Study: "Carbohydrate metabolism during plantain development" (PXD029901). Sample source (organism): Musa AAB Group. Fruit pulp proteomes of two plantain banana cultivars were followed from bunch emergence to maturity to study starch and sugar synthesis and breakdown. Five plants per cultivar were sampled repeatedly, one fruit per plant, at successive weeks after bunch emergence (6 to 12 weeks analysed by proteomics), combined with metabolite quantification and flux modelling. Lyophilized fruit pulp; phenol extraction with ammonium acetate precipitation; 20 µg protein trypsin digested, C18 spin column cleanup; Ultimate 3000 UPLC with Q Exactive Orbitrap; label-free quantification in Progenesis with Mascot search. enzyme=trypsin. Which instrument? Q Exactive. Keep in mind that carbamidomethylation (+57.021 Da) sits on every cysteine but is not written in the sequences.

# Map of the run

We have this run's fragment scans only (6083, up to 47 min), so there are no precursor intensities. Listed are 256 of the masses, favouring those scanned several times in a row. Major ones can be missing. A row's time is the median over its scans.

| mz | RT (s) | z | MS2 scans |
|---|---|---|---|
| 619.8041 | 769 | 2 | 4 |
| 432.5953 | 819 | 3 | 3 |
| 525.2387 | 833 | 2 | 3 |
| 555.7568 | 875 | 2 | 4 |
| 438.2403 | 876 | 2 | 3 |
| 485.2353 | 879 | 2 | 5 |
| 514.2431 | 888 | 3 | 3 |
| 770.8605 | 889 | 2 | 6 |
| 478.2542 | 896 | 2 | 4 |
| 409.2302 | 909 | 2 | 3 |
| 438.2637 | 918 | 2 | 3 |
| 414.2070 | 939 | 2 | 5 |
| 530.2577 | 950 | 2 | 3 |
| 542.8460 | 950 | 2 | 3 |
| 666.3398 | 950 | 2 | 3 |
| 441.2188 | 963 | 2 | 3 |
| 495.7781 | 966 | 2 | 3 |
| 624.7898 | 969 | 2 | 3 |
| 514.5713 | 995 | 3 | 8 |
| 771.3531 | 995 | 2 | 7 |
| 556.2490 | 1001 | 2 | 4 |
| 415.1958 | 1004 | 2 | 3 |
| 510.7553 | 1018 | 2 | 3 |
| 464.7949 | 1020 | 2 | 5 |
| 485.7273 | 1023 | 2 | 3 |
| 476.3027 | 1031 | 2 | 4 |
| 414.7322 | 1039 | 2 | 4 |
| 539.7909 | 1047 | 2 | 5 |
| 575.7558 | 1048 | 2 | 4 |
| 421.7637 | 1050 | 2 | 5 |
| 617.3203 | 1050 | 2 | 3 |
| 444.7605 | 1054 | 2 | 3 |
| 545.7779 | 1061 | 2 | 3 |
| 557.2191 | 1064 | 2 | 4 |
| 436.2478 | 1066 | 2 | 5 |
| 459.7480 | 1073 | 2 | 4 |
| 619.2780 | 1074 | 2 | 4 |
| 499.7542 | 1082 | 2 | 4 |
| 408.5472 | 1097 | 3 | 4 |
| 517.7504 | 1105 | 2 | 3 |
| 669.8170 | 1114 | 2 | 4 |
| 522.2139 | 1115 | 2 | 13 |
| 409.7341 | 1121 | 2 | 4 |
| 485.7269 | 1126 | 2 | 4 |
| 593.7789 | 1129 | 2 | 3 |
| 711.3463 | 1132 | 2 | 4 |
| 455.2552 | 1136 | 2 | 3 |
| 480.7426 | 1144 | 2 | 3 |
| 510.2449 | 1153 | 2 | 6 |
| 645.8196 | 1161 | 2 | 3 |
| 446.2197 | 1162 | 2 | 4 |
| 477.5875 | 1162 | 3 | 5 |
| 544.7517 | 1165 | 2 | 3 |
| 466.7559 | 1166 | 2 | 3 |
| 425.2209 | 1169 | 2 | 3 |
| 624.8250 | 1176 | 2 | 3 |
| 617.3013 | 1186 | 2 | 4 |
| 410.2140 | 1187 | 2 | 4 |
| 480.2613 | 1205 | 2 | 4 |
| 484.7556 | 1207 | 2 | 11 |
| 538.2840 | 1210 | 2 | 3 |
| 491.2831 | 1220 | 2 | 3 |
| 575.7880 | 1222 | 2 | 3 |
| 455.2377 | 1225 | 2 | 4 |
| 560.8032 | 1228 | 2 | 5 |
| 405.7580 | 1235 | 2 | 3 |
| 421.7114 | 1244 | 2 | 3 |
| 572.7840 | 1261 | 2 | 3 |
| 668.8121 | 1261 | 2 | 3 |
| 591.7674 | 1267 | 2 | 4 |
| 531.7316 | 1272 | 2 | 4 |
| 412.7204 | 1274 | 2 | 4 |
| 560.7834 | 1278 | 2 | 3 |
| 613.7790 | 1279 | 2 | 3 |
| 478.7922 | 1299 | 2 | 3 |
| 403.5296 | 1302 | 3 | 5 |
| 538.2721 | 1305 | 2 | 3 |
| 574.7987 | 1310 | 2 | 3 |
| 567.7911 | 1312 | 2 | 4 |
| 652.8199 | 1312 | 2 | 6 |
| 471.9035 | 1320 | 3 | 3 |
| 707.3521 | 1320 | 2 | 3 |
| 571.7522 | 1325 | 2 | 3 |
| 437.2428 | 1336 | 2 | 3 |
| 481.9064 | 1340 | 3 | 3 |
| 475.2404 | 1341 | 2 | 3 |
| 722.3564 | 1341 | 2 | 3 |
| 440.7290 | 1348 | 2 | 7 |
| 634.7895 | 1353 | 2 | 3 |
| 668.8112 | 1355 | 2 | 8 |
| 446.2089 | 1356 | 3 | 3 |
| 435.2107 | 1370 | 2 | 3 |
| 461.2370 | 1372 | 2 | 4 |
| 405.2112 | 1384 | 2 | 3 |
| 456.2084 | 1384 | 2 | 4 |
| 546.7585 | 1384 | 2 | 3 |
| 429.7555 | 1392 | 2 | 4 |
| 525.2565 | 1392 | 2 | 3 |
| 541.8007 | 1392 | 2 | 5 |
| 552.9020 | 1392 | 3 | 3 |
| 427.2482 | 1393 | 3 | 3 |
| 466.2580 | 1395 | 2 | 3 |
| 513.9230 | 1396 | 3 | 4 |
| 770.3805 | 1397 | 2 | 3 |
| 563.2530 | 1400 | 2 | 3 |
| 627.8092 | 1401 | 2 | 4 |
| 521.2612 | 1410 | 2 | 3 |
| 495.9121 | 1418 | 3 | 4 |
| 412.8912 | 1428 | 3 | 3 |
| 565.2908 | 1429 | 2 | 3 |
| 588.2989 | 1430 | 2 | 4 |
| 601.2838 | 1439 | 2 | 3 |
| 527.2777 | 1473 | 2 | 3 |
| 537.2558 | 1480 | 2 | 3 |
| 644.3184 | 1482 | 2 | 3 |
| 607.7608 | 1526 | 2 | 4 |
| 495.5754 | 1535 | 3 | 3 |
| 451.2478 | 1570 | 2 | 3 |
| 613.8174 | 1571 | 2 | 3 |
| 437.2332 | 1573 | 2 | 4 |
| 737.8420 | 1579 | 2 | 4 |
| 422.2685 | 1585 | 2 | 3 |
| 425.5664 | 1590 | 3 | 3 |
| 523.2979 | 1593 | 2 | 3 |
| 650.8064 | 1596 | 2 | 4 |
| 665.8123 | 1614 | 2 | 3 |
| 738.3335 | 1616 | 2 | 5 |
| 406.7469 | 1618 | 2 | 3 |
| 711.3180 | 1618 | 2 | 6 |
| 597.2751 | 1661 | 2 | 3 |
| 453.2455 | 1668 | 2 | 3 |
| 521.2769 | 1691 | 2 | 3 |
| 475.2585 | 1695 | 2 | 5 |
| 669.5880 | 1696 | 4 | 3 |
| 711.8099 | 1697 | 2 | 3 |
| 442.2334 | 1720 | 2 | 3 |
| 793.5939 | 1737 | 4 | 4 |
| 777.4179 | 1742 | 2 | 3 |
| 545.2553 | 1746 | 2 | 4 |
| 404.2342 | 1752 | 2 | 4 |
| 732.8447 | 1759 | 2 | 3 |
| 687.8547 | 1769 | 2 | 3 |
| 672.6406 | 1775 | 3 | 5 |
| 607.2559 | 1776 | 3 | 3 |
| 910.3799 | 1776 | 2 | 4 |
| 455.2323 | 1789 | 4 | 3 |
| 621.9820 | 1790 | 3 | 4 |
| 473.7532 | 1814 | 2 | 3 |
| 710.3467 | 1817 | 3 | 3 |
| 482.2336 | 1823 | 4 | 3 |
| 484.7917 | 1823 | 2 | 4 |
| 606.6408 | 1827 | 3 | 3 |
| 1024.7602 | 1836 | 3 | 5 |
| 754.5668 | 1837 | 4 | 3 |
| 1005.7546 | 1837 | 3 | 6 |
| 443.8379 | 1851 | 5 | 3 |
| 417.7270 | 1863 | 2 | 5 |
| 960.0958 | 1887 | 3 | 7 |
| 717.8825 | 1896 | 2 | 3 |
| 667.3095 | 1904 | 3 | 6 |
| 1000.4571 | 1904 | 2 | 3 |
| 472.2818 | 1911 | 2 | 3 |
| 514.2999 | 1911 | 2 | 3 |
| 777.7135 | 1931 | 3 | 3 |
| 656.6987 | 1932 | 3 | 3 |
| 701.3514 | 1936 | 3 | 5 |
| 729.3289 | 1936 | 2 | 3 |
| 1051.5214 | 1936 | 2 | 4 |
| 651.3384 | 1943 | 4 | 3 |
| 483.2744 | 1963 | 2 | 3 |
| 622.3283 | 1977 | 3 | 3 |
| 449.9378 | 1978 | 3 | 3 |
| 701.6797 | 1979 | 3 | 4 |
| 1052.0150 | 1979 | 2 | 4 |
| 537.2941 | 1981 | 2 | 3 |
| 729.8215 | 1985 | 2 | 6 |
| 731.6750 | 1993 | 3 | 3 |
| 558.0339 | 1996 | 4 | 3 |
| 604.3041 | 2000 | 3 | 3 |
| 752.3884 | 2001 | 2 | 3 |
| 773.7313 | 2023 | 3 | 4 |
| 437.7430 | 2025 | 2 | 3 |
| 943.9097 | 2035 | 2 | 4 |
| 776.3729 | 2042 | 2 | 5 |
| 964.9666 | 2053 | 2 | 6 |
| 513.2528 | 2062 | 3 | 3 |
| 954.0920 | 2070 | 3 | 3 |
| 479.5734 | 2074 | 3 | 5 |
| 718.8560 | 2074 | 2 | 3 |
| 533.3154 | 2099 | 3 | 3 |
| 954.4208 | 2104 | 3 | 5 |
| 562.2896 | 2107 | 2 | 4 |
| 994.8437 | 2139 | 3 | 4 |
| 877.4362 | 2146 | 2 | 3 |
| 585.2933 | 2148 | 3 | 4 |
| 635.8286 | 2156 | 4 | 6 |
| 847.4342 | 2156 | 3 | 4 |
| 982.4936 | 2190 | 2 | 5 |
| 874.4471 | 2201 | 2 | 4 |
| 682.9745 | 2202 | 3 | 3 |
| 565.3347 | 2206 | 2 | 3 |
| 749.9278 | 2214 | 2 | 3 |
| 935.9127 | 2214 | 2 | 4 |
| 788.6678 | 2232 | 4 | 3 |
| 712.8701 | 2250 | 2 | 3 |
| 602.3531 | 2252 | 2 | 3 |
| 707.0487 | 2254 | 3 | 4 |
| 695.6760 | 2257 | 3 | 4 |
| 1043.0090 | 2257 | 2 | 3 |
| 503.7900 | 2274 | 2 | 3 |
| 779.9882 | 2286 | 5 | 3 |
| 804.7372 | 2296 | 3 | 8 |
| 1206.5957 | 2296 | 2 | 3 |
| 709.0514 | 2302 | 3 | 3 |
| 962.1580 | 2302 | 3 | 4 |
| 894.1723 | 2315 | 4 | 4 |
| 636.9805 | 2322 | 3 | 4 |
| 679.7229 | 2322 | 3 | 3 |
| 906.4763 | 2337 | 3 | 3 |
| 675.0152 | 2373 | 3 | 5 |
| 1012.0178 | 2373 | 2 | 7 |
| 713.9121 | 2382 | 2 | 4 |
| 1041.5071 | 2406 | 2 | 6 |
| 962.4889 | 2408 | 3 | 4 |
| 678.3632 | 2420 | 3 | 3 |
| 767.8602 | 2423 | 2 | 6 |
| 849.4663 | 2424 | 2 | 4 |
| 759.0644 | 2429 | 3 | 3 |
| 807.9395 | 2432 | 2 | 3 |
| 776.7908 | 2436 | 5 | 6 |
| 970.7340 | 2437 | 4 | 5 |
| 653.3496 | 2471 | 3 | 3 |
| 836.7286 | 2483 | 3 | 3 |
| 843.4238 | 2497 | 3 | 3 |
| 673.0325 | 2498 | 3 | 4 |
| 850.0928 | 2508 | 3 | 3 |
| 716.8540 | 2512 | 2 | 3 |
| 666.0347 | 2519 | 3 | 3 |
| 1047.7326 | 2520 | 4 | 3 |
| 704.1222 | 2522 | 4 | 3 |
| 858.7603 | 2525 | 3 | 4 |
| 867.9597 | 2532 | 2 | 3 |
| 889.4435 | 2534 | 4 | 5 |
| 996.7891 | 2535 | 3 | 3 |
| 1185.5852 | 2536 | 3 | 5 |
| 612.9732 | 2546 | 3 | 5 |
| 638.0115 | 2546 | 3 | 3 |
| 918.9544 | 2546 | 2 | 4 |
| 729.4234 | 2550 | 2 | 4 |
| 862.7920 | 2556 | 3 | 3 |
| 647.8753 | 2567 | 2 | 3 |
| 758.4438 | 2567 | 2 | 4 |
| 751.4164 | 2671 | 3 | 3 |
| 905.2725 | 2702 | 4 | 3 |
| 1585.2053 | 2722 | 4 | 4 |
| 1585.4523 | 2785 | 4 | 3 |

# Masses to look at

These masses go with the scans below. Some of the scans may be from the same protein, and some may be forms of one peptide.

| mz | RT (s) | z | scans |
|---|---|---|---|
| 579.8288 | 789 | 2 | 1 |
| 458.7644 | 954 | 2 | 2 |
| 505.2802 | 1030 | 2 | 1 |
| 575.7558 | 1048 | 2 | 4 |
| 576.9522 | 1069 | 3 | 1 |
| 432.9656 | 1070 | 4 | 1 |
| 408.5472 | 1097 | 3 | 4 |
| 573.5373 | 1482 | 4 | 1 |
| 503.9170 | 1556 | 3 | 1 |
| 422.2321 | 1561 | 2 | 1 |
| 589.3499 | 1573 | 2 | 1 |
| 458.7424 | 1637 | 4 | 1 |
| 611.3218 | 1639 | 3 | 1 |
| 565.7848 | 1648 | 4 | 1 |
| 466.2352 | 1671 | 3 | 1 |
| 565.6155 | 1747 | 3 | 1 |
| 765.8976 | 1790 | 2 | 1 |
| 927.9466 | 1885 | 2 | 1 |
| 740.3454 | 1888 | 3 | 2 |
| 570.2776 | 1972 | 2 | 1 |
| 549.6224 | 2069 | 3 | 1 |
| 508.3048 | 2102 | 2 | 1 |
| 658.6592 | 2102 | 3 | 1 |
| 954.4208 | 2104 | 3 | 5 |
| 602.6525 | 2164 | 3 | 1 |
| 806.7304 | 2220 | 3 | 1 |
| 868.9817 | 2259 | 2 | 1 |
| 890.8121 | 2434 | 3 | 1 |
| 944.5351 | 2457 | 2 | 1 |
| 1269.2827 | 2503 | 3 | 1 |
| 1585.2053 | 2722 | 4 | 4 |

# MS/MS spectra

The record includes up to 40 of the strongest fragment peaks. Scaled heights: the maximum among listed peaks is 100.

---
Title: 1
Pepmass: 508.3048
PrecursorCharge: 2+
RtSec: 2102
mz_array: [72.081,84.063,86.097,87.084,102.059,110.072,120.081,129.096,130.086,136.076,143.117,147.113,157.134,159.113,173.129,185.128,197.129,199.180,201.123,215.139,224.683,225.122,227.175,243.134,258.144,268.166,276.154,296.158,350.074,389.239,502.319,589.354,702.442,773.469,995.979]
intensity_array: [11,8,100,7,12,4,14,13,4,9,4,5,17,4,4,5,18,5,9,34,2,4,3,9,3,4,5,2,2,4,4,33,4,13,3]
Peptide matches:
- ELALSLLEK (prob. 99%)
Peaks accounted for: 86.097: immonium L/I; 130.086: y1-NH3+; 147.113: y1+; 157.134: int. LA-CO; 173.129: int. LS-CO; 185.128: int. LA; 199.180: int. LL-CO; 201.123: int. LS; 215.139: a2+; 225.122: b2-H2O+; 227.175: int. LL; 243.134: b2+; 258.144: y2-H2O+; 276.154: y2+; 296.158: b3-H2O+; 389.239: y3+; 502.319: y4+; 589.354: y5+; 702.442: y6+; 773.469: y7+

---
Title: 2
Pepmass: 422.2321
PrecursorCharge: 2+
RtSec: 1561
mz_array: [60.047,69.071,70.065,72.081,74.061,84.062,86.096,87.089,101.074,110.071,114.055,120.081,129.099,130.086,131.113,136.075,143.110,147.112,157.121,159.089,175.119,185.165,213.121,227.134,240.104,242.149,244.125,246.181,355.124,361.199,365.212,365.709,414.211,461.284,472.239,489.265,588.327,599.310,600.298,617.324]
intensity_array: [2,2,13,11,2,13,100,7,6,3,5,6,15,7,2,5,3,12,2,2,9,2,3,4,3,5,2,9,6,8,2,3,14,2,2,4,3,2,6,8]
Peptide matches:
- (ac)-AIQQDVK (prob. 99%)
Peaks accounted for: 72.081: immonium V; 86.096: immonium L/I; 114.055: b1+; 130.086: y1-NH3+; 147.112: y1+; 242.149: int. IQ; 246.181: y2+; 365.709: y6++; 472.239: y4-NH3+; 489.265: y4+; 599.310: y5-H2O+; 600.298: y5-NH3+; 617.324: y5+

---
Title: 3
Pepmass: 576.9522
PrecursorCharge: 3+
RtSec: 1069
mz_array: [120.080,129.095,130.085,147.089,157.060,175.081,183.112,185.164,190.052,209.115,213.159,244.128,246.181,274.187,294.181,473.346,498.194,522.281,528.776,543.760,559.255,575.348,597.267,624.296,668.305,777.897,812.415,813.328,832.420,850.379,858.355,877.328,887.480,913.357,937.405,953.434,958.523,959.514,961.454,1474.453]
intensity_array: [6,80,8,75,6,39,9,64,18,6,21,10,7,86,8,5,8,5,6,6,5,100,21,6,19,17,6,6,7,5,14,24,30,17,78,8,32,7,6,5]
Peptide matches:
- SSSGDTHVAPSDDKVVK (prob. 90%)
Peaks accounted for: 130.085: y1-NH3+; 157.060: b2-H2O+; 246.181: y2+; 473.346: y4+; 777.897: y15++; 887.480: y8+; 958.523: y9+

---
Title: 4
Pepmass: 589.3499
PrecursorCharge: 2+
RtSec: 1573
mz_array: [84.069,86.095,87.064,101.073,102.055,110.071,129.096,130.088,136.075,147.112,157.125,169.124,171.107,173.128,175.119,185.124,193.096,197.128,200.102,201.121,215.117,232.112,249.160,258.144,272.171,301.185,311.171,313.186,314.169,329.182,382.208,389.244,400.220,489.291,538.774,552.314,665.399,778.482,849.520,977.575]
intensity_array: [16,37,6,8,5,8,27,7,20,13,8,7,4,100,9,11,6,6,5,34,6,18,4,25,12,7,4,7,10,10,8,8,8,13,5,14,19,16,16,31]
Peptide matches:
- SLGAAIIYNKK (prob. 99%)
Peaks accounted for: 86.095: immonium L/I; 130.088: y1-NH3+; 136.075: immonium Y; 147.112: y1+; 173.128: a2+; 200.102: int. GAA; 201.121: b2+; 258.144: b3+; 301.185: a4+; 311.171: b4-H2O+; 313.186: int. LGAA; 329.182: b4+; 382.208: b5-H2O+; 400.220: b5+; 489.291: y9++; 552.314: y4+; 665.399: y5+; 778.482: y6+; 849.520: y7+; 977.575: y9+

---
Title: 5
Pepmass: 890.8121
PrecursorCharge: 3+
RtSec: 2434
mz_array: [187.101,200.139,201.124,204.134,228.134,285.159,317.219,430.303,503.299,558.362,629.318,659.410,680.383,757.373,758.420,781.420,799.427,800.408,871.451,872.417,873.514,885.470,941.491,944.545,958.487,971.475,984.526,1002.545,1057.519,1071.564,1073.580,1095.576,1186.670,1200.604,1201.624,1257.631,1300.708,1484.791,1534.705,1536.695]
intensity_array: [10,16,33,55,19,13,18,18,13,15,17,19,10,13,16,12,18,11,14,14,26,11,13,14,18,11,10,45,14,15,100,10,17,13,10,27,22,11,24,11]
Peptide matches:
- TVSSKPQTEIEGLNIAEDVTQLIGK (prob. 99%)
Peaks accounted for: 200.139: int. LN-CO; 201.124: b2+; 204.134: y2+; 228.134: int. LN; 285.159: int. GLN; 317.219: y3+; 430.303: y4+; 558.362: y5+; 629.318: b12++; 659.410: y6+; 799.427: b15++; 873.514: y8+; 958.487: b9+; 984.526: y9-H2O+; 1002.545: y9+; 1071.564: b10+; 1073.580: y10+; 1186.670: y11+; 1200.604: b11+; 1257.631: b12+; 1300.708: y12+

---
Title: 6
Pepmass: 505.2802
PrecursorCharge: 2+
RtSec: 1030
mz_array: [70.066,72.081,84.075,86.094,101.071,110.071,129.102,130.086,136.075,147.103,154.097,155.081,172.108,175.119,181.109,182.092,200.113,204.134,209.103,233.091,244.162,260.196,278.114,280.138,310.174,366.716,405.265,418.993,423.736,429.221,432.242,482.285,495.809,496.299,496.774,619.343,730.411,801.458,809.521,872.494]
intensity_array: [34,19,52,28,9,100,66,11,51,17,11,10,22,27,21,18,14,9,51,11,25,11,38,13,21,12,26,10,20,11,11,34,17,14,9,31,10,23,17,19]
Peptide matches:
- HAAINVAGTR (prob. 90%)
Peaks accounted for: 72.081: immonium V; 86.094: immonium L/I; 110.071: immonium H; 175.119: y1+; 181.109: a2+; 209.103: b2+; 280.138: b3+; 730.411: y7+; 801.458: y8+; 872.494: y9+

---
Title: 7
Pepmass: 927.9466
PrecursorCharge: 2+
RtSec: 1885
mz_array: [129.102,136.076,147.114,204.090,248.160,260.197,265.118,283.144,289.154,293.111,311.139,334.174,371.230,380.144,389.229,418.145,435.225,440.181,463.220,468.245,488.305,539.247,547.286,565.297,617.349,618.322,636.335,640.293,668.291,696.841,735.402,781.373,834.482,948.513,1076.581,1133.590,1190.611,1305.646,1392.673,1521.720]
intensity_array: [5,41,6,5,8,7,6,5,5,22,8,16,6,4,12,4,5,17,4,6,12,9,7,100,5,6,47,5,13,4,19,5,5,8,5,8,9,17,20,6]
Peptide matches:
- GLYESN(deam)GGGANVVAPGYTK (prob. 99%)
Peaks accounted for: 129.102: y1-H2O+; 136.076: immonium Y; 147.114: y1+; 248.160: y2+; 265.118: int. YT; 293.111: int. YE; 334.174: b3+; 380.144: int. YES; 435.225: a4+; 463.220: b4+; 468.245: y4+; 547.286: y5-H2O+; 565.297: y5+; 618.322: y6-H2O+; 636.335: y6+; 696.841: y15++; 735.402: y7+; 834.482: y8+; 948.513: y9+; 1076.581: y11+; 1133.590: y12+; 1190.611: y13+; 1305.646: y14+; 1392.673: y15+; 1521.720: y16+

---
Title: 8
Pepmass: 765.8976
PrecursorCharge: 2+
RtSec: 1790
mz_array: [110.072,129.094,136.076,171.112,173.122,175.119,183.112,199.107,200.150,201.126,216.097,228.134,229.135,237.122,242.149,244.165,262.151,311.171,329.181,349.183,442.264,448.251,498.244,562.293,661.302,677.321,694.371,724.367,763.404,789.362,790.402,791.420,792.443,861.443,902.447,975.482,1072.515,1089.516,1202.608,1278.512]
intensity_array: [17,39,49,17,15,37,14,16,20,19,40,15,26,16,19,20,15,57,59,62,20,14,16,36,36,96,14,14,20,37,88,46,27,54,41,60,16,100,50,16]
Peptide matches:
- ISQLNNAIDNVSSR (prob. 99%)
Peaks accounted for: 175.119: y1+; 183.112: b2-H2O+; 201.126: b2+; 216.097: int. SQ; 228.134: int. LN; 242.149: int. QL; 262.151: y2+; 311.171: b3-H2O+; 329.181: b3+; 349.183: y3+; 442.264: b4+; 448.251: y4+; 562.293: y5+; 677.321: y6+; 724.367: b7-NH3+; 790.402: y7+; 861.443: y8+; 975.482: y9+; 1202.608: y11+

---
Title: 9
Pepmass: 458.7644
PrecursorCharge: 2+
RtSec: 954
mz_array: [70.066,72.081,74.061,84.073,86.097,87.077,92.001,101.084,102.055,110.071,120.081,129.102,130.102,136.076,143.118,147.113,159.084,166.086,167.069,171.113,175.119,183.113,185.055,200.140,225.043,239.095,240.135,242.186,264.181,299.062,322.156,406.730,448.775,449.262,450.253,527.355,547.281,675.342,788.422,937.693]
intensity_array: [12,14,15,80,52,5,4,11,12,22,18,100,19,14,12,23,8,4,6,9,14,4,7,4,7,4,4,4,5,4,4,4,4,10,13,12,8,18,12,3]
Peptide matches:
- KLQDAVSR (prob. 98%)
Peaks accounted for: 72.081: immonium V; 86.097: immonium L/I; 175.119: y1+; 242.186: b2+; 450.253: prec-NH3++; 547.281: y5+; 675.342: y6+; 788.422: y7+

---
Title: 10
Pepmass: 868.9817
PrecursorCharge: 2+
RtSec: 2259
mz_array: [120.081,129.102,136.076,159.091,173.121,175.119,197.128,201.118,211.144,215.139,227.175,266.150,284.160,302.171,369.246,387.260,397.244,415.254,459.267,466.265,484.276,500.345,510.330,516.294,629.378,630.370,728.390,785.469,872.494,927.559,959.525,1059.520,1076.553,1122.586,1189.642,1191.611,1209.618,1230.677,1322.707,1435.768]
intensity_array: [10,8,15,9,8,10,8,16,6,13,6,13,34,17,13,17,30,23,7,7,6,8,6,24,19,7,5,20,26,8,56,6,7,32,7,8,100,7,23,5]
Peptide matches:
- LTSLISYSSGVLGGNLR (prob. 99%)
Peaks accounted for: 136.076: immonium Y; 175.119: y1+; 197.128: b2-H2O+; 215.139: b2+; 227.175: int. LI; 284.160: b3-H2O+; 302.171: b3+; 387.260: a4+; 397.244: b4-H2O+; 415.254: b4+; 459.267: y4+; 510.330: b5-H2O+; 516.294: y5+; 629.378: y6+; 785.469: y8+; 872.494: y9+; 959.525: y10+; 1122.586: y11+; 1191.611: y12-H2O+; 1209.618: y12+; 1322.707: y13+

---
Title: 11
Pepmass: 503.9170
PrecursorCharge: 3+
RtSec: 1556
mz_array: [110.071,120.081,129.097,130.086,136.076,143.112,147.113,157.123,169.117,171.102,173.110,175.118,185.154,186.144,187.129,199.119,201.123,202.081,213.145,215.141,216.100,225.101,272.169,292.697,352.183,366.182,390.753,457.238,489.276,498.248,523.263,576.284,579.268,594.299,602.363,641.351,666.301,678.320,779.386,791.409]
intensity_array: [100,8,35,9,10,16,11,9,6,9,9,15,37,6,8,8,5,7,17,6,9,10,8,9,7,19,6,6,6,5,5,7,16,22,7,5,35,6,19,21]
Peptide matches:
- HSNIAAHISPCFR (prob. 99%)
Peaks accounted for: 110.071: immonium H; 120.081: immonium F; 175.118: y1+; 201.123: int. IS; 202.081: int. SN; 366.182: b7++; 457.238: b9-H2O++; 523.263: b5+; 576.284: b6-H2O+; 579.268: y4+; 594.299: b6+; 666.301: y5+; 779.386: y6+

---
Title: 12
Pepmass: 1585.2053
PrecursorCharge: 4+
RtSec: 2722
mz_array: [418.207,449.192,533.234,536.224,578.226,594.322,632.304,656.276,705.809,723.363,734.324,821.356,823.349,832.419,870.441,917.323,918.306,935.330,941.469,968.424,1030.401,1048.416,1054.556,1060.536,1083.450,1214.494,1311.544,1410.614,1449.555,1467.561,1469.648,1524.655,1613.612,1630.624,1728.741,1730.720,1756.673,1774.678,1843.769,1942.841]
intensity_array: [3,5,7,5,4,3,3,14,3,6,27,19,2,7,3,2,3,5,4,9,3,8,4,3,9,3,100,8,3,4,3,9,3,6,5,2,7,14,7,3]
Peptide matches: not identified

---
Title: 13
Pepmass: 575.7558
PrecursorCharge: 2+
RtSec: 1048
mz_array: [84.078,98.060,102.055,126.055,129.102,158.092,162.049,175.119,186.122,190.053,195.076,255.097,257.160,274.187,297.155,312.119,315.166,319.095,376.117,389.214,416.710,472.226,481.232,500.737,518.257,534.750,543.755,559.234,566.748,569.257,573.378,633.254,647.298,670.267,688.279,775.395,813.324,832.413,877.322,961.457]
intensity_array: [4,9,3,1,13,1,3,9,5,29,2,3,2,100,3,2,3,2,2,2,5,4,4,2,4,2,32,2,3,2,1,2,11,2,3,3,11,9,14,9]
Peptide matches:
- (ac)-M(ox)EGKEEDVR (prob. 99%)
Peaks accounted for: 102.055: immonium E; 158.092: y1-NH3+; 175.119: y1+; 186.122: int. GK; 190.053: b1+; 255.097: b2-CH4SO+; 257.160: y2-NH3+; 274.187: y2+; 297.155: int. EGK-H2O; 312.119: b3-CH4SO+; 315.166: int. EGK; 319.095: b2+; 376.117: b3+; 389.214: y3+; 416.710: y7++; 472.226: y8-H2O++; 481.232: y8++; 518.257: y4+; 543.755: prec-CH4SO++; 566.748: prec-H2O++; 569.257: b5-CH4SO+; 633.254: b5+; 647.298: y5+; 775.395: y6+; 813.324: b7-CH4SO+; 832.413: y7+; 877.322: b7+; 961.457: y8+

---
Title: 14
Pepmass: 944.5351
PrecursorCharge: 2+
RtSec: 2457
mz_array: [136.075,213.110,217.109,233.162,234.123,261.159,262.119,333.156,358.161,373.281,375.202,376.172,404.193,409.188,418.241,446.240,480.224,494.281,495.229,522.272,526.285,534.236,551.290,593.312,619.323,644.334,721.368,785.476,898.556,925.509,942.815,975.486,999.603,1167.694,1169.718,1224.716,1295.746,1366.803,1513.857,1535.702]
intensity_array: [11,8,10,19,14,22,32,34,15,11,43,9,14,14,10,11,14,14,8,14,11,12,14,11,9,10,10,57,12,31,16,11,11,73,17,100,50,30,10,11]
Peptide matches:
- IFNFAAGPATLPESVILK (prob. 99%)
Peaks accounted for: 233.162: a2+; 234.123: int. FN-CO; 261.159: b2+; 262.119: int. FN; 333.156: int. NFA; 373.281: y3+; 375.202: b3+; 404.193: int. NFAA; 409.188: int. FNF; 480.224: int. FNFA; 522.272: b4+; 526.285: int. PESVI; 593.312: b5+; 721.368: b7+; 785.476: y7+; 898.556: y8+; 999.603: y9+; 1167.694: y11+; 1224.716: y12+; 1295.746: y13+; 1366.803: y14+; 1513.857: y15+

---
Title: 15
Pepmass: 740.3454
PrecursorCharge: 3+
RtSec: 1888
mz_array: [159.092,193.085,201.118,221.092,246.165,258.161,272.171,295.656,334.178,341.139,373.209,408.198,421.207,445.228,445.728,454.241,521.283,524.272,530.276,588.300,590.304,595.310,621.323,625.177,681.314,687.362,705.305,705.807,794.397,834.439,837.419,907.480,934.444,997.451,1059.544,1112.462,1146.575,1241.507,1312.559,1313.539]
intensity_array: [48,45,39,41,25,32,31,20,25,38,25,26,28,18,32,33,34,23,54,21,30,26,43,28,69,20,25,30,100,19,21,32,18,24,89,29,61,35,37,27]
Peptide matches:
- HAAQLCILAEDCNQADYVK (prob. 99%)
Peaks accounted for: 408.198: b4+; 445.728: b8-NH3++; 454.241: b8++; 521.283: b5+; 524.272: y4+; 595.310: y5+; 681.314: b6+; 794.397: b7+; 837.419: y7+; 907.480: b8+; 997.451: y8+; 1112.462: y9+; 1241.507: y10+; 1312.559: y11+

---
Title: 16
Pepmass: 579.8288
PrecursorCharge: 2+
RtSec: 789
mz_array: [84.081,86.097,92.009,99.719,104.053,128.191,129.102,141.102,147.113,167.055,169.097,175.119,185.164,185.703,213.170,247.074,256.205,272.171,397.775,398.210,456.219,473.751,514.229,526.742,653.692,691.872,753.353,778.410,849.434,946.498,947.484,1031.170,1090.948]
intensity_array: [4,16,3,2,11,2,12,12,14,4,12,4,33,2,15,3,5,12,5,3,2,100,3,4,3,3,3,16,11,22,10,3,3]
Peptide matches:
- VIPAGSTSGGGKK (prob. 75%)
Peaks accounted for: 84.081: immonium K-NH3; 86.097: immonium L/I; 129.102: y1-H2O+; 141.102: int. PA-CO; 147.113: y1+; 169.097: int. PA; 185.164: a2+; 473.751: y11++; 778.410: y9+; 849.434: y10+; 946.498: y11+

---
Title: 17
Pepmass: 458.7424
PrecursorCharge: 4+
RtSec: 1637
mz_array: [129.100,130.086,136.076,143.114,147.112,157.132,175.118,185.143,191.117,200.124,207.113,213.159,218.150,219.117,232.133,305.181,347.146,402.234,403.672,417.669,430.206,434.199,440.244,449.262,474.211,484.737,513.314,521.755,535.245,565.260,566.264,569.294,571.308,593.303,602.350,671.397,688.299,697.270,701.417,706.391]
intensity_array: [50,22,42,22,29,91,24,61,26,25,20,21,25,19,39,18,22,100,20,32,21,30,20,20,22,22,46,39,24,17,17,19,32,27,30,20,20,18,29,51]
Peptide matches:
- ALCADHNVHLVTVPSAK (prob. 90%)
Peaks accounted for: 129.100: y1-H2O+; 130.086: y1-NH3+; 147.112: y1+; 157.132: a2+; 218.150: y2+; 305.181: y3+; 402.234: y4+; 602.350: y6+; 701.417: y7+

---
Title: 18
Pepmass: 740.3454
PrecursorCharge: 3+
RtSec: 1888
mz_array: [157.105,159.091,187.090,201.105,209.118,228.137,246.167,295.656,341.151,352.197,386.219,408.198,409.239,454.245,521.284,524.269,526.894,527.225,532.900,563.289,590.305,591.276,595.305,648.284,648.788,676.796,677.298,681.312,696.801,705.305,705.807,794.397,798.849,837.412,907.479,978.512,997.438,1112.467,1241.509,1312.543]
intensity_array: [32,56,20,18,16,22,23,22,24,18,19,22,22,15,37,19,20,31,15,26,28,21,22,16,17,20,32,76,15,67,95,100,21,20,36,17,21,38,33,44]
The same precursor as scan 15 and at about the same time. Shared peaks include that scan's b8++, y4+, y5+, y7+, y8+, y9+, y10+ and y11+.
Peptide matches:
- HAAQLCILAEDCNQADYVK (prob. 99%)
Peaks accounted for: 408.198: b4+; 409.239: y3+; 454.245: b8++; 521.284: b5+; 524.269: y4+; 595.305: y5+; 681.312: b6+; 794.397: b7+; 837.412: y7+; 907.479: b8+; 978.512: b9+; 997.438: y8+; 1112.467: y9+; 1241.509: y10+; 1312.543: y11+

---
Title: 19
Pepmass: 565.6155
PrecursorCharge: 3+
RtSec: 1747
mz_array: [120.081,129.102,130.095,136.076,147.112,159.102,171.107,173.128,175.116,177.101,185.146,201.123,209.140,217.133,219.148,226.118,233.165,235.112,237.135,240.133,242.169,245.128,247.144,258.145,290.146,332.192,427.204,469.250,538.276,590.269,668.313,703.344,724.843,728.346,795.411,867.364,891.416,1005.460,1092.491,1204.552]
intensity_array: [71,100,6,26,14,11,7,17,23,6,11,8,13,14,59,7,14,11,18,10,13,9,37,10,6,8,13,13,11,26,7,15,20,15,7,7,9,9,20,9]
Peptide matches:
- VFLGSVSNYCVHNAK (prob. 99%)
Peaks accounted for: 120.081: immonium F; 129.102: y1-H2O+; 136.076: immonium Y; 147.112: y1+; 201.123: y2-NH3+; 209.140: int. VH-CO; 219.148: a2+; 237.135: int. VH; 240.133: int. LGS-H2O; 247.144: b2+; 258.145: int. LGS; 332.192: y3+; 469.250: y4+; 668.313: y12++; 724.843: y13++; 728.346: y6+; 891.416: y7+; 1005.460: y8+; 1092.491: y9+

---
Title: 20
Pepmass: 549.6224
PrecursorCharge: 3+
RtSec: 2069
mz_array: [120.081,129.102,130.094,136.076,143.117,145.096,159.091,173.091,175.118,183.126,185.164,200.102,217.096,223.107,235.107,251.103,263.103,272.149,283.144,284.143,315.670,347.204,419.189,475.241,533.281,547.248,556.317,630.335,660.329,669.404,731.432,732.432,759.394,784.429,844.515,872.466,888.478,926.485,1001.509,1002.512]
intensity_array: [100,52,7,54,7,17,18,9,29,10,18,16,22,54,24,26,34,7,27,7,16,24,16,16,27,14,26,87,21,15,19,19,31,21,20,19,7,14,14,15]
Peptide matches:
- FDVGVKEIEPWTAR (prob. 99%)
Peaks accounted for: 120.081: immonium F; 145.096: int. TA-CO; 159.091: immonium W; 173.091: int. TA; 175.118: y1+; 235.107: a2+; 263.103: b2+; 315.670: y5++; 347.204: y3+; 419.189: b4+; 533.281: y4+; 630.335: y5+; 872.466: y7+; 888.478: b8+; 1001.509: y8+; 1002.512: y8+ isotope

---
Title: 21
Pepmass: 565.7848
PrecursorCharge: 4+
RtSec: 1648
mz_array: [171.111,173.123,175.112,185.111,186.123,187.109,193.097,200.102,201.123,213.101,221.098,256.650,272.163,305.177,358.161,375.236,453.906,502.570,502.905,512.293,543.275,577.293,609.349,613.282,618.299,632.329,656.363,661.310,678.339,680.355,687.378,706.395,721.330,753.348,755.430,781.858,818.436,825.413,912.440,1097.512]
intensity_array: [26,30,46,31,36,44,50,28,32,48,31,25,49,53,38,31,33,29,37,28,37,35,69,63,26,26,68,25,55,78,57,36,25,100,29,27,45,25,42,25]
Peptide matches: not identified

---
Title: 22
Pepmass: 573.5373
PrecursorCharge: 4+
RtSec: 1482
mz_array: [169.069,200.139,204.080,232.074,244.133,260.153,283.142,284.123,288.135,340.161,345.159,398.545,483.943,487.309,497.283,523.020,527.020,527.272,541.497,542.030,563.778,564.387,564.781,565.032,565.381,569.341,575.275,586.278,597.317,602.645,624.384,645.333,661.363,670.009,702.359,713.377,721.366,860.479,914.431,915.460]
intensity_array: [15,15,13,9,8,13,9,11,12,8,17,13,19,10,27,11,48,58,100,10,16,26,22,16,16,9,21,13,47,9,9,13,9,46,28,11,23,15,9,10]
Peptide matches:
- (ac)-SGPGQEEDKKPADQSAHINLK (prob. 90%)
Peaks accounted for: 283.142: int. PGQ; 284.123: b3+; 340.161: int. GPGQ; 398.545: y11+++; 483.943: y13+++; 527.020: y19++++; 527.272: y19++++ isotope; 597.317: y11++; 624.384: y5+; 661.363: y12++; 670.009: y18+++; 702.359: y19+++; 721.366: y20+++

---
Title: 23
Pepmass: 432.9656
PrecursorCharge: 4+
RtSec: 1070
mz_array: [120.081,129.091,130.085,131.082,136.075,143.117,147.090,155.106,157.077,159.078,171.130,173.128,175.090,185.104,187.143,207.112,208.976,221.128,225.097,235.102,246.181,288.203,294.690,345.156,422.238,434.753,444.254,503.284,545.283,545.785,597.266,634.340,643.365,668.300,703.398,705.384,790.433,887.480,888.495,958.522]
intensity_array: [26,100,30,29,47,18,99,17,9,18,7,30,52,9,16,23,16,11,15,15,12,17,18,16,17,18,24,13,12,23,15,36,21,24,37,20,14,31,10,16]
The same neutral mass as scan 3, in a different charge state and at about the same time. Shared peaks include that scan's y2+, y8+ and y9+.
Peptide matches:
- SSSGDTHVAPSDDKVVK (prob. 90%)
Peaks accounted for: 130.085: y1-NH3+; 173.128: y3++; 246.181: y2+; 294.690: y5++; 703.398: y6+; 790.433: y7+; 887.480: y8+; 958.522: y9+

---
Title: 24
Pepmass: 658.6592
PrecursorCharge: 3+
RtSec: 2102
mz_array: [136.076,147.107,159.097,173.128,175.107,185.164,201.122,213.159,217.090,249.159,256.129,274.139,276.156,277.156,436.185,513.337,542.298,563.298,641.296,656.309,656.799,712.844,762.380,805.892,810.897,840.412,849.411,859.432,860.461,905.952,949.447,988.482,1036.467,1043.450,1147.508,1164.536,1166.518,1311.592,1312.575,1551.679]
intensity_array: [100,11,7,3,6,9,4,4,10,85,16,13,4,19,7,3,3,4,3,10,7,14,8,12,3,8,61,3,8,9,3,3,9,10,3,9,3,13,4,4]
Peptide matches:
- YLSSVLFQSIRDECEK (prob. 99%)
Peaks accounted for: 136.076: immonium Y; 173.128: int. LS-CO; 185.164: int. VL-CO; 201.122: int. LS; 213.159: int. VL; 249.159: a2+; 256.129: int. SSV-H2O; 274.139: int. SSV; 276.156: y2+; 277.156: b2+; 436.185: y3+; 656.309: y10++; 712.844: y11++; 762.380: y12++; 805.892: y13++; 840.412: y14-H2O++; 849.411: y14++; 905.952: y15++; 949.447: y7+; 1036.467: y8+; 1147.508: y9-NH3+; 1164.536: y9+; 1311.592: y10+

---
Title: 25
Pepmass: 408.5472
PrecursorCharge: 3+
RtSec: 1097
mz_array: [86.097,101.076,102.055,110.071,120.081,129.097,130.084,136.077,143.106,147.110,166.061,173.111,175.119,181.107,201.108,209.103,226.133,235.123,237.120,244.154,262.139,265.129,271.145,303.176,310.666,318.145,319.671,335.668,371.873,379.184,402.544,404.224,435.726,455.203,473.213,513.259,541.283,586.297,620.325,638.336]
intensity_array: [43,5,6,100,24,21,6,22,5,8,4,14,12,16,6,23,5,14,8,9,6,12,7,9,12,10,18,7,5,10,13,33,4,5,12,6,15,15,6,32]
Peptide matches:
- HATYLPHTAGR (prob. 99%)
Peaks accounted for: 86.097: immonium L/I; 110.071: immonium H; 136.077: immonium Y; 175.119: y1+; 181.107: a2+; 209.103: b2+; 262.139: y5-H2O++; 271.145: y5++; 303.176: y3+; 310.666: y6-H2O++; 319.671: y6++; 402.544: prec-H2O+++; 404.224: y4+; 455.203: b4-H2O+; 473.213: b4+; 541.283: y5+; 586.297: b5+; 620.325: y6-H2O+; 638.336: y6+

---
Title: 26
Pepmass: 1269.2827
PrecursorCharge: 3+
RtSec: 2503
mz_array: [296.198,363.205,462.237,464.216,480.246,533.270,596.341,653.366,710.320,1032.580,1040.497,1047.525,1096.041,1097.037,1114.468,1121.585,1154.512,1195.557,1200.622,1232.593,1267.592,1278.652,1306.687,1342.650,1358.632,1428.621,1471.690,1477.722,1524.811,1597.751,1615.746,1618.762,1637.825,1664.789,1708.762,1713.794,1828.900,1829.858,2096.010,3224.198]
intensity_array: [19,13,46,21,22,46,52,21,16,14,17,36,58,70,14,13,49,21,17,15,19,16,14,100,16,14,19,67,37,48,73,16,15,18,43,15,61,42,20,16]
Peptide matches:
- (pyro)-QPIGTAAQSDKDYKEPPPAPLFEPGELTSWSFYR (prob. 90%)
Peaks accounted for: 363.205: int. PPPA; 462.237: b5-H2O+; 480.246: b5+; 533.270: b6-H2O+; 1047.525: y18++; 1096.041: y19++; 1195.557: b12+; 1232.593: b23++; 1342.650: y11+; 1358.632: b13+; 1471.690: y12+; 1597.751: b15-H2O+; 1615.746: b15+; 1618.762: y13+; 1828.900: y15+

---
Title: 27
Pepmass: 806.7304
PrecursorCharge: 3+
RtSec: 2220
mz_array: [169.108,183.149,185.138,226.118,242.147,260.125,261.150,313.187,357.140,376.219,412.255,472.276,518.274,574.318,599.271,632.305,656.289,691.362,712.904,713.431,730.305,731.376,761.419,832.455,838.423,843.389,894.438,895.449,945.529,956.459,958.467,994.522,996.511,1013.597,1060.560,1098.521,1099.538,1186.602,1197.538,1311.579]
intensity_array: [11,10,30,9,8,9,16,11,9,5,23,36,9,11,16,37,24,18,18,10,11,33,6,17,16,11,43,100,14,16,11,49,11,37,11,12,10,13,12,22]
Peptide matches:
- KAGILYDAIDGSDGFYVCPVEK with an M+1 precursor (prob. 90%)
Peaks accounted for: 242.147: int. AGI; 472.276: y4+; 632.305: y5+; 731.376: y6+; 761.419: b7+; 832.455: b8+; 894.438: y7+; 895.449: y7+ isotope; 945.529: b9+; 1060.560: b10+; 1098.521: y9+; 1186.602: b12-H2O+

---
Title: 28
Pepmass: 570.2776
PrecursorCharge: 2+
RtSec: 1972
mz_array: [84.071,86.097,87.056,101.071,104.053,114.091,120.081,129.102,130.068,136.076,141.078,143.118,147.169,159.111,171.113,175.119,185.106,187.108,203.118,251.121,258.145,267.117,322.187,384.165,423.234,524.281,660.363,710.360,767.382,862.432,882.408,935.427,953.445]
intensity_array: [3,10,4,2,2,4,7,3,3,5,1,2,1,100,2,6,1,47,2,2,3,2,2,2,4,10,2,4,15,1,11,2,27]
Peptide matches:
- SVADGWTTFR (prob. 99%)
Peaks accounted for: 120.081: immonium F; 143.118: int. VA-CO; 159.111: a2+; 171.113: int. VA; 175.119: y1+; 187.108: b2+; 258.145: b3+; 322.187: y2+; 423.234: y3+; 524.281: y4+; 710.360: y5+; 767.382: y6+; 882.408: y7+; 935.427: y8-H2O+; 953.445: y8+

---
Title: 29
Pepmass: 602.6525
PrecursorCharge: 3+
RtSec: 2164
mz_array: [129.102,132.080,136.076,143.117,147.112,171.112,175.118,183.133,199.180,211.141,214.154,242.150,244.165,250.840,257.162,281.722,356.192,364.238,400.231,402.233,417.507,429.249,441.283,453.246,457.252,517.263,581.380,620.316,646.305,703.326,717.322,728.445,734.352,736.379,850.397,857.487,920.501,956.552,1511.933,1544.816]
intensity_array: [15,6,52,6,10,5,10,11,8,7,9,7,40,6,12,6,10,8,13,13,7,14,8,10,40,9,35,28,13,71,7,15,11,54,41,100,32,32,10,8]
Peptide matches:
- IRPTLFEVFGEDASPK (prob. 99%)
Peaks accounted for: 129.102: y1-H2O+; 147.112: y1+; 175.118: b3-H2O++; 244.165: y2+; 402.233: y4+; 429.249: b7++; 517.263: y5+; 581.380: b5+; 646.305: y6+; 703.326: y7+; 728.445: b6+; 850.397: y8+; 857.487: b7+; 956.552: b8+

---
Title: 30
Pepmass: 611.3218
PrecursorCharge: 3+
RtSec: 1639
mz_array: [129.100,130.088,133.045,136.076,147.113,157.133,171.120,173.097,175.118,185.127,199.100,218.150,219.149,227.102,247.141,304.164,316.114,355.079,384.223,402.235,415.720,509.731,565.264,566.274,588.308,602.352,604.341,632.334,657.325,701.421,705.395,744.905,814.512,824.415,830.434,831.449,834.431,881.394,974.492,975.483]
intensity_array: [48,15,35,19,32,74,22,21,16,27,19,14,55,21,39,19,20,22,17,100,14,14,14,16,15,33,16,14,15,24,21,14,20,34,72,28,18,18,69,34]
The same neutral mass as scan 17, in a different charge state and at about the same time. Recurring here: scan 17's y1+, y2+, y4+, y6+ and y7+.
Peptide matches:
- ALCADHNVHLVTVPSAK (prob. 99%)
Peaks accounted for: 130.088: y1-NH3+; 133.045: immonium C(cam); 147.113: y1+; 157.133: a2+; 185.127: b2+; 218.150: y2+; 384.223: y4-H2O+; 402.235: y4+; 509.731: b9++; 566.274: b10++; 602.352: y6+; 657.325: b12-H2O++; 701.421: y7+; 814.512: y8+; 824.415: y15++; 834.431: b16-H2O++; 881.394: b8+

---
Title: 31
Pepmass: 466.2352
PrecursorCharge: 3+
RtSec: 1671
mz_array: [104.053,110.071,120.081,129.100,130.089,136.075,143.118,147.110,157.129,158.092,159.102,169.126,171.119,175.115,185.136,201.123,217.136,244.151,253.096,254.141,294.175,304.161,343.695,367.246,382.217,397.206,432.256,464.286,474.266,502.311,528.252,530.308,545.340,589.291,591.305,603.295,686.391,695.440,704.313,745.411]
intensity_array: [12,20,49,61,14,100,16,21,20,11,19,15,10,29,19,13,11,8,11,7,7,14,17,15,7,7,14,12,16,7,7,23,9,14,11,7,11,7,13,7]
Peptide matches:
- RPLYYDDGLER (prob. 90%)
Peaks accounted for: 136.075: immonium Y; 158.092: y1-NH3+; 304.161: y2+; 367.246: b3+; 474.266: y4+; 502.311: a4+; 530.308: b4+; 589.291: y5+; 704.313: y6+

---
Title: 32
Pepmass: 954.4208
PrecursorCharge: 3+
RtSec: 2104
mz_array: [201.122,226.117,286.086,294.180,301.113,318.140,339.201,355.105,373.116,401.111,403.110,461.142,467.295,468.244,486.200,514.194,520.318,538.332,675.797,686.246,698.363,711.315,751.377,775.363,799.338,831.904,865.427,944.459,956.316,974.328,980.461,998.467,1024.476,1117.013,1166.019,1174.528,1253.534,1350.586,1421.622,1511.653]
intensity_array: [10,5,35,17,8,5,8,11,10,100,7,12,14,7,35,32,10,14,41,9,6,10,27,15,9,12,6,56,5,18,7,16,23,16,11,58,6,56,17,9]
Peptide matches: unknown

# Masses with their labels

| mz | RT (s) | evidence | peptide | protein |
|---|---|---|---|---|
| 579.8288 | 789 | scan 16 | VIPAGSTSGGGKK (uncertain) | (wild Malaysian banana) hypothetical protein (A0A8D7AIS4), if the peptide is right |
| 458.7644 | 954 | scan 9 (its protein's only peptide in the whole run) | KLQDAVSR | Auxin response factor (A0A9E7JJZ6) (rests on one peptide) |
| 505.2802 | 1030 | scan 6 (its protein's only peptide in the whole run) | HAAINVAGTR | 4-hydroxy-4-methyl-2-oxoglutarate aldolase (A0A804INQ7) (rests on one peptide) |
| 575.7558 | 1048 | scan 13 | (ac)-M(ox)EGKEEDVR | (wild Malaysian banana) hypothetical protein (A0A804IBZ5) |
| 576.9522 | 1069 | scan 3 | SSSGDTHVAPSDDKVVK | a variant or close relative of dihydrolipoyllysine-residue succinyltransferase (A0A804JJ40) |
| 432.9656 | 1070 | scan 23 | SSSGDTHVAPSDDKVVK | a variant or close relative of dihydrolipoyllysine-residue succinyltransferase (A0A804JJ40) |
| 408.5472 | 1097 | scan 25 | HATYLPHTAGR | Small ribosomal subunit protein uS7c (A0A9E7EWL6) |
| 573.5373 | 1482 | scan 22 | (ac)-SGPGQEEDKKPADQSAHINLK | Small ubiquitin-related modifier (A0A804K4A8) |
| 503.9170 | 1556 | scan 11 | HSNIAAHISPCFR | (wild Malaysian banana) hypothetical protein (A0A8D7AIS4) |
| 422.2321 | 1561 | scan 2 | (ac)-AIQQDVK | Small ribosomal subunit protein uS7c (A0A9E7EWL6) |
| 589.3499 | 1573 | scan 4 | SLGAAIIYNKK | (wild Malaysian banana) hypothetical protein (A0A804IBZ5) |
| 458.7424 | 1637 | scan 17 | ALCADHNVHLVTVPSAK | 40S ribosomal protein S12 (A0A804IYF1) |
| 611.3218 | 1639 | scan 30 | ALCADHNVHLVTVPSAK | 40S ribosomal protein S12 (A0A804IYF1) |
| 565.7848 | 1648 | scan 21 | unassigned | - |
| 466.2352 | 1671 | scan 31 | RPLYYDDGLER | Low-density receptor-like protein (A0A804HVL8) |
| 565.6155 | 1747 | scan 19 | VFLGSVSNYCVHNAK | (wild Malaysian banana) hypothetical protein (A0A8D7A1I5) |
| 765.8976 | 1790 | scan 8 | ISQLNNAIDNVSSR | Low-density receptor-like protein (A0A804HVL8) |
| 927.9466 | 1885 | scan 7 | GLYESN(deam)GGGANVVAPGYTK | (wild Malaysian banana) hypothetical protein (A0A804IBZ5) |
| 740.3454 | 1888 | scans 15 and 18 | HAAQLCILAEDCNQADYVK | 40S ribosomal protein S12 (A0A804IYF1) |
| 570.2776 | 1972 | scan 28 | SVADGWTTFR | Pectinesterase (A0A9E7JVQ7) |
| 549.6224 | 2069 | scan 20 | FDVGVKEIEPWTAR | Small ribosomal subunit protein uS8c (A0A9E7G9Z3) |
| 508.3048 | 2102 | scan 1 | ELALSLLEK | (wild Malaysian banana) hypothetical protein (A0A8D7A1I5) |
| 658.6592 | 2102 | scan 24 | YLSSVLFQSIRDECEK | Cysteine synthase (A0A804KF31) |
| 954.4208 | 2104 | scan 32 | unassigned | - |
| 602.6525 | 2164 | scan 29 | IRPTLFEVFGEDASPK | (wild Malaysian banana) hypothetical protein (A0A804JQJ3) |
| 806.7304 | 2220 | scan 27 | KAGILYDAIDGSDGFYVCPVEK with an M+1 precursor | Phosphoserine aminotransferase (A0A804IM52) |
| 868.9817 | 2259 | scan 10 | LTSLISYSSGVLGGNLR | Pectinesterase (A0A9E7JVQ7) |
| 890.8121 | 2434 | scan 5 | TVSSKPQTEIEGLNIAEDVTQLIGK | Cysteine synthase (A0A804KF31) |
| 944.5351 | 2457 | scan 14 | IFNFAAGPATLPESVILK | Phosphoserine aminotransferase (A0A804IM52) |
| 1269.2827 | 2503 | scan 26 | (pyro)-QPIGTAAQSDKDYKEPPPAPLFEPGELTSWSFYR | (wild Malaysian banana) hypothetical protein (A0A804IBZ5) |
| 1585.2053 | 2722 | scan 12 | unassigned | - |

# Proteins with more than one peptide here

- Scans 1 and 19: 2 peptides of (wild Malaysian banana) hypothetical protein (GSMUA_112090.1, A0A8D7A1I5, Musa acuminata). These scans cover residues 93-101 and 151-165 of its 175 residues.
- Scans 2 and 25: 2 peptides of Small ribosomal subunit protein uS7c (MUK42_18571, A0A9E7EWL6, Musa troglodytarum). These scans cover residues 370-376 and 404-414 of its 563 residues.
- Scans 4, 7, 13 and 26: 4 peptides of (wild Malaysian banana) hypothetical protein (GSMUA_217240.1, A0A804IBZ5, Musa acuminata). These scans cover residues 1-9, 19-52, 156-174 and 239-249 of its 286 residues.
- Scans 5 and 24: 2 peptides of Cysteine synthase (GSMUA_220870.1, A0A804KF31, Musa acuminata). These scans cover residues 66-90 and 377-392 of its 397 residues.
- Scans 8 and 31: 2 peptides of Low-density receptor-like protein (A0A804HVL8, Musa acuminata). These scans cover residues 107-117 and 126-139 of its 161 residues.
- Scans 10 and 28: 2 peptides of Pectinesterase (MUK42_00146, A0A9E7JVQ7, Musa troglodytarum). These scans cover residues 48-64 and 259-268 of its 292 residues.
- Scans 14 and 27: 2 peptides of Phosphoserine aminotransferase (GSMUA_112800.1, A0A804IM52, Musa acuminata). These scans cover residues 62-79 and 330-351 of its 421 residues.
- Scans 15, 17, 18 and 30: 2 peptides of 40S ribosomal protein S12 (A0A804IYF1, Musa acuminata). These scans cover residues 52-70 and 74-90 of its 138 residues.